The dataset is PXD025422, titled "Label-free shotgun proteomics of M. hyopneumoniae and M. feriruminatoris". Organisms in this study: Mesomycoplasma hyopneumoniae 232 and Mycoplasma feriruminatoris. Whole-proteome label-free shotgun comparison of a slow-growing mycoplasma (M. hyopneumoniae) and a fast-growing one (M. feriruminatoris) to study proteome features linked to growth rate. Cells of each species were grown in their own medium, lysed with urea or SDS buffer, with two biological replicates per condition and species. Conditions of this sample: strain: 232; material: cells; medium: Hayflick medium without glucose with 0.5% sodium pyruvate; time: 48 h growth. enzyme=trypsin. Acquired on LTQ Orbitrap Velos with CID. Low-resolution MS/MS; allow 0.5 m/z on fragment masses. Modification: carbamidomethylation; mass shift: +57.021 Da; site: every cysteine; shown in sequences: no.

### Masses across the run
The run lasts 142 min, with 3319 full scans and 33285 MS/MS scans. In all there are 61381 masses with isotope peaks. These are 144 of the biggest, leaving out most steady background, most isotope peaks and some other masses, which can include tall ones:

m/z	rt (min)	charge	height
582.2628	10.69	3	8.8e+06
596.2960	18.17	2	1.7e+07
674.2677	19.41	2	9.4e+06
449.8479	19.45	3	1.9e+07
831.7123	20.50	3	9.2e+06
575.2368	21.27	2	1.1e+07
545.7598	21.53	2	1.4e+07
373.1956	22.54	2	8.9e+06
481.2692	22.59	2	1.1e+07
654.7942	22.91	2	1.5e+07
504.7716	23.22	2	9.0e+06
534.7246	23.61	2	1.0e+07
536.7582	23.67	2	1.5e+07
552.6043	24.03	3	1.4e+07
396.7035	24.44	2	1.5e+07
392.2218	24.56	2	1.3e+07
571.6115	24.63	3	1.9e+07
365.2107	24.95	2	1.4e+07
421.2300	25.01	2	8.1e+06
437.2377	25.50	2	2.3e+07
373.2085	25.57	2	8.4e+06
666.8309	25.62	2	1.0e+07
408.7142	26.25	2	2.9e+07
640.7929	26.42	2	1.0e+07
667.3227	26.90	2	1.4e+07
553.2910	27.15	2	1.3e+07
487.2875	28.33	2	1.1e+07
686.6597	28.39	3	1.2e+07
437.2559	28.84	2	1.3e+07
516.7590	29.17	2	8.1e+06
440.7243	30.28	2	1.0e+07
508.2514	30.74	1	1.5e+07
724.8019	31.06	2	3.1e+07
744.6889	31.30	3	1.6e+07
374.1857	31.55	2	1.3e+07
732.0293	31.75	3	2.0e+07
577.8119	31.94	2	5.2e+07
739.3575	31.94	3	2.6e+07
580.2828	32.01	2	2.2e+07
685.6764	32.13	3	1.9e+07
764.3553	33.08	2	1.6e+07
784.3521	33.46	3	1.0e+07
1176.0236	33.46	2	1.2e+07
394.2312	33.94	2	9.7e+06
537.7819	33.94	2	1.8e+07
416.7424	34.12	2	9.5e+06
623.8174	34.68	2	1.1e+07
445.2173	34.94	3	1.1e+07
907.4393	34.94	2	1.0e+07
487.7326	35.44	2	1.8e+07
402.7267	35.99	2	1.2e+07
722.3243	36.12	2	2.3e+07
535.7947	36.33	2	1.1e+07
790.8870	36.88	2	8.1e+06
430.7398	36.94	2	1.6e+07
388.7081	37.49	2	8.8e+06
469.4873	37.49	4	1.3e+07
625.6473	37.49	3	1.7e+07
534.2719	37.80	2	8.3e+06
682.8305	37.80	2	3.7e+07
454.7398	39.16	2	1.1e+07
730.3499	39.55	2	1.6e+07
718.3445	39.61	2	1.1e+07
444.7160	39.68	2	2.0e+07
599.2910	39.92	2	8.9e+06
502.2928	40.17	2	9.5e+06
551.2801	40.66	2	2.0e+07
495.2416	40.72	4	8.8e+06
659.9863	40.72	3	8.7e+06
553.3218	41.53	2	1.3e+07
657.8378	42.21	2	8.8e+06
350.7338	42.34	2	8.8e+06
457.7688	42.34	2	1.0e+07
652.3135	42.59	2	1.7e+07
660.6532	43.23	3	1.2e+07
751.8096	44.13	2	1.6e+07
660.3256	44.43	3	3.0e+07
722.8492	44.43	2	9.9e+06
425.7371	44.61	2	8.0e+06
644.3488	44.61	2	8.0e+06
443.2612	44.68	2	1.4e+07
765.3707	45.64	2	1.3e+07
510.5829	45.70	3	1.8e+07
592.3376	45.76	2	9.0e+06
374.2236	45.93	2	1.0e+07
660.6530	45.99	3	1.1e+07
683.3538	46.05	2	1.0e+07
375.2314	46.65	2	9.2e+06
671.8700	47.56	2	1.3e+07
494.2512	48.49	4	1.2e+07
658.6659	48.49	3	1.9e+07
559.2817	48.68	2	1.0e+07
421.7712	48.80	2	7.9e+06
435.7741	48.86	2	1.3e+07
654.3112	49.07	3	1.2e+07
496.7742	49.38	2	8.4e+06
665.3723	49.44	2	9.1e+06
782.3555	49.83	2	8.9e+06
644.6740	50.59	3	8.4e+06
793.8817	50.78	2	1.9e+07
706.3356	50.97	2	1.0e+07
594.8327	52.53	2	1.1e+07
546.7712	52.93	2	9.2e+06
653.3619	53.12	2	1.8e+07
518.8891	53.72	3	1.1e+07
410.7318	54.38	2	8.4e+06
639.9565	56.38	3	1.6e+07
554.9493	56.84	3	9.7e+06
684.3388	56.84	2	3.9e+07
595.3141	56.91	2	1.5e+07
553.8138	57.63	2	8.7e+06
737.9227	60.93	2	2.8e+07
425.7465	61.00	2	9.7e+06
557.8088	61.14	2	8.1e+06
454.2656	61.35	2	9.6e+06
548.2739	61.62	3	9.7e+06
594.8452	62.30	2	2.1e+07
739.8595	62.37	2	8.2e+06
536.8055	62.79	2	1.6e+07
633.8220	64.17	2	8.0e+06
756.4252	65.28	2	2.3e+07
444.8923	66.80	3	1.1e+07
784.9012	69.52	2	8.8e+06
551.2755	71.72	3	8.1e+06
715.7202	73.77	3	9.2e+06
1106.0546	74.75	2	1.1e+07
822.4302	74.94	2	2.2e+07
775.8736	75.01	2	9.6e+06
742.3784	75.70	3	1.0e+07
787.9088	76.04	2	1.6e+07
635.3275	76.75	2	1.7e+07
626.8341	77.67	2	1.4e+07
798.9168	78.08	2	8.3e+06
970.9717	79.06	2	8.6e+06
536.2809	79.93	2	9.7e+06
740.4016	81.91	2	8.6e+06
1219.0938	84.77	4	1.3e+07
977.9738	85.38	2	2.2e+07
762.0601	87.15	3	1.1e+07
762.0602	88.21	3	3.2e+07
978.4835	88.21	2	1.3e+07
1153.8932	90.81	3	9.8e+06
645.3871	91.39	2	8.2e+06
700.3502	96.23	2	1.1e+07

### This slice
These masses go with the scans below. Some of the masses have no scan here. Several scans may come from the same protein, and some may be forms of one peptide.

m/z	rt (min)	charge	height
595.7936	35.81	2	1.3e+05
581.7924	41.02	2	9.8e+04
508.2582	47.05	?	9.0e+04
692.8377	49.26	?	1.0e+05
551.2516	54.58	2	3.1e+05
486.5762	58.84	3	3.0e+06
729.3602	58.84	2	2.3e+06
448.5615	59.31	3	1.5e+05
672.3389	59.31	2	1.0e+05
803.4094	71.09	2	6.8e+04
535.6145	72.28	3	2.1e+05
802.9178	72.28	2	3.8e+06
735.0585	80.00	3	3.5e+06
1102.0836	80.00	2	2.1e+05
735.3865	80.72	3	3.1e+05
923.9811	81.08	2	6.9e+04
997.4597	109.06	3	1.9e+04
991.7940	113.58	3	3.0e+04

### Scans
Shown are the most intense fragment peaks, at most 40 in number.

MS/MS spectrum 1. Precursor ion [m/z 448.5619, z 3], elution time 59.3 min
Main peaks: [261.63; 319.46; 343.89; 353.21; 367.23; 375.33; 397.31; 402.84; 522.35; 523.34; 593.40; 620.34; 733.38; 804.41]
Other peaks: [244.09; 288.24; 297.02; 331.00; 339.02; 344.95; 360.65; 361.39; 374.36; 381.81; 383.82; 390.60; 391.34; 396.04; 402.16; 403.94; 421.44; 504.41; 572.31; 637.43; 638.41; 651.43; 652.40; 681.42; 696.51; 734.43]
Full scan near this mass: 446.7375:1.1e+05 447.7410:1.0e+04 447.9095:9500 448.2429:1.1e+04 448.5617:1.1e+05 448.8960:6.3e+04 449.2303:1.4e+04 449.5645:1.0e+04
Possible peptides:
1. EAGDHQLAFSLR (0.99)
Protein: Uncharacterized protein (mhp493, Q600G2, Mesomycoplasma hyopneumoniae)
Fragment matches:
y2 288.24
y3 375.33
y4 522.35
y4 2+ 261.63
y5 593.40
y10 2+ 572.31
y4-H2O 504.41
b6-H2O 620.34
b7-H2O 733.38
b7-H2O 2+ 367.23
b8-H2O 804.41
b8-H2O 2+ 402.84
y4 iso1 523.34
b7-H2O iso1 734.43

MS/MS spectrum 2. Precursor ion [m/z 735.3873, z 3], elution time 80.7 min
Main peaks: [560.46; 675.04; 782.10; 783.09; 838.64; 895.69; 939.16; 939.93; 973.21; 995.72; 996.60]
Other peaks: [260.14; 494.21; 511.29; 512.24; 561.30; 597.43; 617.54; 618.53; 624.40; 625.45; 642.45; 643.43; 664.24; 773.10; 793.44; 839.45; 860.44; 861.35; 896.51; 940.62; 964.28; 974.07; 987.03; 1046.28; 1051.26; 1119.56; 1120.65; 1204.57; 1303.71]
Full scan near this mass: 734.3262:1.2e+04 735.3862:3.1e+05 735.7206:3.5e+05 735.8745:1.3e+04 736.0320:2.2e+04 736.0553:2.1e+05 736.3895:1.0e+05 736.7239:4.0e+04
Possible peptides:
1. LTLSNLVN(deam)NDPNYKIEDLK (0.55)
2. LTLSNLVNNDPN(deam)YKIEDLK (0.25)
3. LTLSNLVNN(deam)DPNYKIEDLK (0.15)
Protein: Uncharacterized protein (mhp493, Q600G2, Mesomycoplasma hyopneumoniae)
Fragment matches (top candidate):
y2 260.14
y9 1119.56
y9 2+ 560.46
y11 2+ 675.04
y13 2+ 782.10
y14 2+ 838.64
y15 2+ 895.69
y15 3+ 597.43
y16 2+ 939.16
y17 2+ 995.72
y17 3+ 664.24
y18 2+ 1046.28
b6 642.45
b17 2+ 973.21
b5-H2O 511.29
b6-H2O 624.40
b6 iso1 643.43
y9 iso1 1120.65

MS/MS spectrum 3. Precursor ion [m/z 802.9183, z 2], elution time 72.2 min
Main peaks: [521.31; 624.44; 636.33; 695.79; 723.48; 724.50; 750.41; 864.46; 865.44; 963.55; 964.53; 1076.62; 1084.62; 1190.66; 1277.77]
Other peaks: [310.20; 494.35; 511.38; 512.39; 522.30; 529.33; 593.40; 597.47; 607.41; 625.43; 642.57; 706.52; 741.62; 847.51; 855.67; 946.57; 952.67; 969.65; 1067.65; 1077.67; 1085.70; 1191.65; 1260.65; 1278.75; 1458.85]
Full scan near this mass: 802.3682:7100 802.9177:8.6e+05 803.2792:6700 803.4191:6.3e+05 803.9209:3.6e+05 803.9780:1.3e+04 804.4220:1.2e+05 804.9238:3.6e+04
Possible peptides:
1. LTLSNLVNNDPNYK (0.99)
Protein: Uncharacterized protein (mhp493, Q600G2, Mesomycoplasma hyopneumoniae)
Fragment matches:
y4 521.31
y5 636.33
y6 750.41
y7 864.46
y8 963.55
y9 1076.62
y10 1190.66
y11 1277.77
y12 2+ 695.79
b5 529.33
b6 642.57
b7 741.62
b8 855.67
b9 969.65
b10 1084.62
b13 1458.85
y7-NH3 847.51
y8-NH3 946.57
y11-NH3 1260.65
b5-H2O 511.38
b6-H2O 624.44
b7-H2O 723.48
b9-NH3 952.67
b10-NH3 1067.65
y4 iso1 522.30
y7 iso1 865.44
y8 iso1 964.53
y9 iso1 1077.67
b10 iso1 1085.70
y10 iso1 1191.65

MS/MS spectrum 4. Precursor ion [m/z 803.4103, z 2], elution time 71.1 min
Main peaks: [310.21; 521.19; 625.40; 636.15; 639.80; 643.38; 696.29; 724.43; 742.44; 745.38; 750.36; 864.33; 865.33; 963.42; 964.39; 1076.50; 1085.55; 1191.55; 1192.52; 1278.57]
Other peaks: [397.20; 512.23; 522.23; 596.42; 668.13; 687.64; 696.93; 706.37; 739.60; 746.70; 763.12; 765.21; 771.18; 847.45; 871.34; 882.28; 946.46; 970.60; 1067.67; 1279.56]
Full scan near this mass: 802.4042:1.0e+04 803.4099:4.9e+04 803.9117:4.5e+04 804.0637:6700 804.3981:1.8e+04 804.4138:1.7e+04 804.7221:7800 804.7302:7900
Against scan 3, the neutral mass is about 0.98 Da heavier. The peaks in common include that scan's y4, y5, y6, y7, y8, y9 and y12 2+.
Possible peptides:
1. LTLSN(deam)LVNNDPNYK (0.99)
Protein: Uncharacterized protein (mhp493, Q600G2, Mesomycoplasma hyopneumoniae)
Fragment matches:
y4 521.19
y5 636.15
y6 750.36
y7 864.33
y8 963.42
y9 1076.50
y10 1191.55
y10 2+ 596.42
y11 1278.57
y11 2+ 639.80
y12 2+ 696.29
y13 2+ 746.70
b6 643.38
b7 742.44
b9 970.60
b10 1085.55
y8-NH3 946.46
b4-H2O 397.20
b5-H2O 512.23
b6-H2O 625.40
b7-H2O 724.43
y2 or b3-H2O 310.21
y4 iso1 522.23
y7 iso1 865.33
y8 iso1 964.39
y10 iso1 1192.52

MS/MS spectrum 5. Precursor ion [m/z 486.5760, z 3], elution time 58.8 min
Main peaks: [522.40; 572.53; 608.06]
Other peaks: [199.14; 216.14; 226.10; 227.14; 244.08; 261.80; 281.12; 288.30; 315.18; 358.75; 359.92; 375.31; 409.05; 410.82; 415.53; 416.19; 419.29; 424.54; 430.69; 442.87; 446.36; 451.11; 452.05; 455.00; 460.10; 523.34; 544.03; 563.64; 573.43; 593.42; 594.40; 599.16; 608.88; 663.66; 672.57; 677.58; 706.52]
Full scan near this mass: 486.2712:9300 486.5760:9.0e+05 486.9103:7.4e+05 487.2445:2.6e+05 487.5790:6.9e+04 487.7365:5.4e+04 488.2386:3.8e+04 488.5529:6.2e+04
Against scan 1, this peptide measures about 114.04 Da heavier. Recurring here: scan 1's y3, y4, y5 and y10 2+.
Possible peptides:
1. NEAGDHQLAFSLR (0.99)
Protein: Uncharacterized protein (mhp493, Q600G2, Mesomycoplasma hyopneumoniae)
Fragment matches:
y3 375.31
y4 522.40
y5 593.42
y6 706.52
y9 2+ 544.03
y10 2+ 572.53
y11 2+ 608.06
y12 2+ 672.57
b2 244.08
b3 315.18
b2-H2O 226.10
a2 216.14
y4 iso1 523.34
y5 iso1 594.40

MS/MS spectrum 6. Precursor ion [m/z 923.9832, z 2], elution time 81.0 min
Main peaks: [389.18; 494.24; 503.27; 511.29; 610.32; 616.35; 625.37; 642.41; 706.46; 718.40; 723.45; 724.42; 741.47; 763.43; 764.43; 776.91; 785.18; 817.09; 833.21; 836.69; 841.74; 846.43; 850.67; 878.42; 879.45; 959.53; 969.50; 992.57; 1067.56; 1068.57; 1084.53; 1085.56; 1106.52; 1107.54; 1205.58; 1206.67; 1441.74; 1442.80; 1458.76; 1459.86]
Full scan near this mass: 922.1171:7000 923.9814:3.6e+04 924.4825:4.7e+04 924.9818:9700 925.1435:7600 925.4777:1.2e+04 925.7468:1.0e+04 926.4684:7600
Compared with scan 3, the neutral mass is about 242.13 Da heavier. The peaks in common include that scan's b6, b7, b9, b10 and b13. Shifted by that mass: that scan's y4 to 763.43 (y6 here), y5 to 878.42 (y7 here), y6 to 992.57 (y8 here), y7 to 1106.52 (y9 here), y8 to 1205.58 (y10 here).
Possible peptides:
1. LTLSNLVNNDPNYKIE (0.99)
Protein: Uncharacterized protein (mhp493, Q600G2, Mesomycoplasma hyopneumoniae)
Fragment matches:
y3 389.18
y6 763.43
y7 878.42
y8 992.57
y9 1106.52
y10 1205.58
y14 2+ 817.09
b6 642.41
b7 741.47
b9 969.50
b10 1084.53
b13 1458.76
b15 2+ 850.67
b5-H2O 511.29
b6-NH3 625.37
b7-H2O 723.45
b10-NH3 1067.56
b13-NH3 1441.74
y6 iso1 764.43
y7 iso1 879.45
b10-NH3 iso1 1068.57
b10 iso1 1085.56
y9 iso1 1107.54
y10 iso1 1206.67
b13-NH3 iso1 1442.80
b13 iso1 1459.86

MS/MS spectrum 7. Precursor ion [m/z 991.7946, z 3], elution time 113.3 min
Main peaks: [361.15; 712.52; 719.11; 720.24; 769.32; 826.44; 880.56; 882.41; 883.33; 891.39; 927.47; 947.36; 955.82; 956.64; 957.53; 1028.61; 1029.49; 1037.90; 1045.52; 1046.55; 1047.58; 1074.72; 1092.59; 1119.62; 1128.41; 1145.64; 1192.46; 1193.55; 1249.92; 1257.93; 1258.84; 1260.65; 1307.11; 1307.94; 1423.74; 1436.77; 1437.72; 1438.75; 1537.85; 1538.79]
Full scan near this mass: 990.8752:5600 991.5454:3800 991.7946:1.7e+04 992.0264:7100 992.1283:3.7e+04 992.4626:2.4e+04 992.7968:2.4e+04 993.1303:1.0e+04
Possible peptides:
1. RLMNTPITFADYNPFFYYNEDWR (0.99)
Protein: Uncharacterized protein (mhp493, Q600G2, Mesomycoplasma hyopneumoniae)
Fragment matches:
y2 361.15
y6 882.41
y7 1045.52
y8 1192.46
y10 1436.77
b7 826.44
b8 927.47
b10 1145.64
b11 1260.65
b12 1423.74
b12 2+ 712.52
b13 1537.85
b13 2+ 769.32
b15 2+ 891.39
b18 2+ 1128.41
b20 2+ 1249.92
b21 2+ 1307.11
y16 2+ or b9 1074.72
y8 iso1 1193.55
y10 iso1 1437.72
b13 iso1 1538.79

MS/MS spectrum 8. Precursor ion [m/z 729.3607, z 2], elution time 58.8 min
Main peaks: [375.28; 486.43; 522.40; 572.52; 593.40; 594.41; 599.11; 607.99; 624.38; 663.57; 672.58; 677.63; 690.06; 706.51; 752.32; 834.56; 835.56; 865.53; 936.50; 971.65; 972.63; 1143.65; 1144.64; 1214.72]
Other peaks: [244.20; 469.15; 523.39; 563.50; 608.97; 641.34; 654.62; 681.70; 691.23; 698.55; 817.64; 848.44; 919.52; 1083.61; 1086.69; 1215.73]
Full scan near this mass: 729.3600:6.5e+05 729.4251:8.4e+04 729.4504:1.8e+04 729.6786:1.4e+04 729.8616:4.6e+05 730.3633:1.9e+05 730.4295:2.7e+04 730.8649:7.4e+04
Same neutral mass as scan 5, at another charge and at about the same time. The peaks in common include scan 5's b2, y3, y4, y5, y6, y10 2+, y11 2+ and y12 2+.
Possible peptides:
1. NEAGDHQLAFSLR (0.99)
Protein: Uncharacterized protein (mhp493, Q600G2, Mesomycoplasma hyopneumoniae)
Fragment matches:
y3 375.28
y4 522.40
y5 593.40
y6 706.51
y7 834.56
y8 971.65
y8 2+ 486.43
y9 1086.69
y10 1143.65
y10 2+ 572.52
y11 1214.72
y11 2+ 607.99
y12 2+ 672.58
b2 244.20
b6 624.38
b7 752.32
b8 865.53
b9 936.50
b10 1083.61
y7-NH3 817.64
y10-H2O 2+ 563.50
y11-H2O 2+ 599.11
y12-H2O 2+ 663.57
b5-H2O 469.15
b8-NH3 848.44
b9-NH3 919.52
y4 iso1 523.39
y5 iso1 594.41
y7 iso1 835.56
y8 iso1 972.63
y10 iso1 1144.64
y11 iso1 1215.73

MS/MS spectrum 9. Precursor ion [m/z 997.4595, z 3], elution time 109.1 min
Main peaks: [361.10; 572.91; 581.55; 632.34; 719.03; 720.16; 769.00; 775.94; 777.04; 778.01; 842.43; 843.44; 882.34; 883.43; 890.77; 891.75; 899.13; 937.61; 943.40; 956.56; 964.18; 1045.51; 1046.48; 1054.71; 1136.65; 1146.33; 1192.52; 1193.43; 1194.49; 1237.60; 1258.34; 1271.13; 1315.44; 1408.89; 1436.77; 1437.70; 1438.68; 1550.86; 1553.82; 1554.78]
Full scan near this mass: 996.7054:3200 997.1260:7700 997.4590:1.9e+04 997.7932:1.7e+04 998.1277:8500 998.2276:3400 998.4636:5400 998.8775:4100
Possible peptides:
1. RLM(ox)NTPITFADYNPFFYYNEDWR via the M+1 peak (0.50)
2. RLM(ox)NTPITFADYN(deam)PFFYYNEDWR (0.25)
Protein: Uncharacterized protein (mhp493, Q600G2, Mesomycoplasma hyopneumoniae), if the peptide is right
Fragment matches (top candidate):
y2 361.10
y6 882.34
y7 1045.51
y8 1192.52
y10 1436.77
y11 1550.86
y11 2+ 775.94
b5 632.34
b7 842.43
b8 943.40
b10 2+ 581.55
b13 1553.82
b17 2+ 1054.71
b19 2+ 1193.43
b21 2+ 1315.44
b16-H2O 2+ 964.18
y10 2+ or y5 719.03
b15-H2O 2+ or b15-NH3 2+ 890.77
b7 iso1 843.44
y6 iso1 883.43
y7 iso1 1046.48
y10 iso1 1437.70

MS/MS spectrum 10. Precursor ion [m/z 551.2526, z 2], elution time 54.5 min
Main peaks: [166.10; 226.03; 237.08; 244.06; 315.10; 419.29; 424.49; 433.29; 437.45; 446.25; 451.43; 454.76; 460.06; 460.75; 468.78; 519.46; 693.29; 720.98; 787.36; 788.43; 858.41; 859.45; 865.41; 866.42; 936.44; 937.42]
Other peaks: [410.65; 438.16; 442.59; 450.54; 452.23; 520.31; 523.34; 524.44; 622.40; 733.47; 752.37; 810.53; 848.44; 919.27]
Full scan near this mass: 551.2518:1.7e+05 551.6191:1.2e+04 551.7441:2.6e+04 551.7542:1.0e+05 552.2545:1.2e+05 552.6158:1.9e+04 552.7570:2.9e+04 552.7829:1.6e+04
Against scan 5, the neutral mass is about 356.22 Da lighter. Shared peaks include scan 5's b2 and b3. Shifted by that mass: that scan's y4 to 166.10 (y1 here), y5 to 237.08 (y2 here).
Possible peptides:
1. NEAGDHQLAF (0.99)
Protein: Uncharacterized protein (mhp493, Q600G2, Mesomycoplasma hyopneumoniae)
Fragment matches:
y1 166.10
y2 237.08
y7 787.36
y8 858.41
b2 244.06
b3 315.10
b7 752.37
b8 865.41
b8 2+ 433.29
b9 936.44
b9 2+ 468.78
b2-H2O 226.03
b8-NH3 848.44
b9-NH3 919.27
y7 iso1 788.43
y8 iso1 859.45
b8 iso1 866.42
b9 iso1 937.42

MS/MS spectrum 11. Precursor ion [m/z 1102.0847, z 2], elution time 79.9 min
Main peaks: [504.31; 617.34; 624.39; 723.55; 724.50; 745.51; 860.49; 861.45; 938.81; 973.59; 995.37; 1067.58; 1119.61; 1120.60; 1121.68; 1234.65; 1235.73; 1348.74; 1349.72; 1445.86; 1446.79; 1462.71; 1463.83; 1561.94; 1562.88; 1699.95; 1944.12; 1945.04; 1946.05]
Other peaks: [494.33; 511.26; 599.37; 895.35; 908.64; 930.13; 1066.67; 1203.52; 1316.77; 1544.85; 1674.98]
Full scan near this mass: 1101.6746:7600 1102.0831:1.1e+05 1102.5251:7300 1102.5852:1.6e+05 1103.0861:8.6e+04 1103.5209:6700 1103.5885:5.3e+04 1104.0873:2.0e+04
Against scan 6, the neutral mass is about 356.20 Da heavier. Shifted by that mass: scan 6's y3 to 745.51 (y6 here), y6 to 1119.61 (y9 here), y7 to 1234.65 (y10 here), y8 to 1348.74 (y11 here), y9 to 1462.71 (y12 here).
Possible peptides:
1. LTLSNLVNNDPNYKIEDLK (0.99)
Protein: Uncharacterized protein (mhp493, Q600G2, Mesomycoplasma hyopneumoniae)
Fragment matches:
y4 504.31
y5 617.34
y6 745.51
y7 908.64
y9 1119.61
y10 1234.65
y11 1348.74
y12 1462.71
y13 1561.94
y14 1674.98
y16 2+ 938.81
y17 2+ 995.37
b15 1699.95
b17 1944.12
y5-H2O 599.37
y13-NH3 1544.85
b5-H2O 511.26
b6-H2O 624.39
b7-H2O 723.55
b10-H2O 1066.67
b10-NH3 1067.58
y9 iso1 1120.60
y10 iso1 1235.73
y11 iso1 1349.72
y12 iso1 1463.83
y13 iso1 1562.88
b17 iso1 1945.04

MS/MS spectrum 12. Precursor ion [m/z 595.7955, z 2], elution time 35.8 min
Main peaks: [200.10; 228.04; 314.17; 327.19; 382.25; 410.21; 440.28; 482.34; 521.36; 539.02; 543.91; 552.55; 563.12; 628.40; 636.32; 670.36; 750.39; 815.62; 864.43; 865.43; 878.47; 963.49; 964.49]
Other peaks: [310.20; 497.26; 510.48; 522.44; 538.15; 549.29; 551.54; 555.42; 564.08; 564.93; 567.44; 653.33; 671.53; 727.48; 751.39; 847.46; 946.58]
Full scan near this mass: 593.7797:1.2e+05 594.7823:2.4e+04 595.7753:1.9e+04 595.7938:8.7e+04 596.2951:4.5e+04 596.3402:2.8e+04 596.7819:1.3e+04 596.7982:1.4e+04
Relative to scan 3, this peptide measures about 414.25 Da lighter. Shared peaks include that scan's y4, y5, y6, y7 and y8. Shifted by that mass: that scan's b6 to 228.04 (b2 here), b7 to 327.19 (b3 here), b9 to 555.42 (b5 here), b10 to 670.36 (b6 here).
Possible peptides:
1. NLVNNDPNYK (0.99)
Protein: Uncharacterized protein (mhp493, Q600G2, Mesomycoplasma hyopneumoniae)
Fragment matches:
y4 521.36
y5 636.32
y6 750.39
y7 864.43
y8 963.49
y8 2+ 482.34
y9 2+ 539.02
b2 228.04
b3 327.19
b5 555.42
b6 670.36
y7-NH3 847.46
y8-NH3 946.58
b6-NH3 653.33
a2 200.10
y2 or b3-NH3 310.20
y4 iso1 522.44
b6 iso1 671.53
y6 iso1 751.39
y7 iso1 865.43
y8 iso1 964.49

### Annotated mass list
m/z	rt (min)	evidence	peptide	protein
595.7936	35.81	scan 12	NLVNNDPNYK	mhp493
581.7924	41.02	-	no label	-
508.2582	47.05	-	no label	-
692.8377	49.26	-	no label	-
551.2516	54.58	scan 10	NEAGDHQLAF	mhp493
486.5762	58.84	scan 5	NEAGDHQLAFSLR	mhp493
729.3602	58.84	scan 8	NEAGDHQLAFSLR	mhp493
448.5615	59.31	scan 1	EAGDHQLAFSLR	mhp493
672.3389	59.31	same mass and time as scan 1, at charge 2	EAGDHQLAFSLR	mhp493
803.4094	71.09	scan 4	LTLSN(deam)LVNNDPNYK	mhp493
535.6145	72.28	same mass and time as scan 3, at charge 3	LTLSNLVNNDPNYK	mhp493
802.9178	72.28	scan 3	LTLSNLVNNDPNYK	mhp493
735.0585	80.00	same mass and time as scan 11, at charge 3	LTLSNLVNNDPNYKIEDLK	mhp493
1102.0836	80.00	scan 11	LTLSNLVNNDPNYKIEDLK	mhp493
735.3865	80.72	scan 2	LTLSNLVN(deam)NDPNYKIEDLK (site uncertain)	mhp493
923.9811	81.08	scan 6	LTLSNLVNNDPNYKIE	mhp493
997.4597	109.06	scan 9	RLM(ox)NTPITFADYNPFFYYNEDWR via the M+1 peak (uncertain)	mhp493, if the peptide is right
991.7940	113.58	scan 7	RLMNTPITFADYNPFFYYNEDWR	mhp493

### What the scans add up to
- Scans 1, 2, 3, 4, 5, 6, 7, 8, 10, 11 and 12: 8 peptides of Uncharacterized protein (mhp493, Q600G2, Mesomycoplasma hyopneumoniae). These scans cover residues 1303-1321, 1325-1337 and 1343-1365 of its 1879 residues. Scan 9 may belong here too.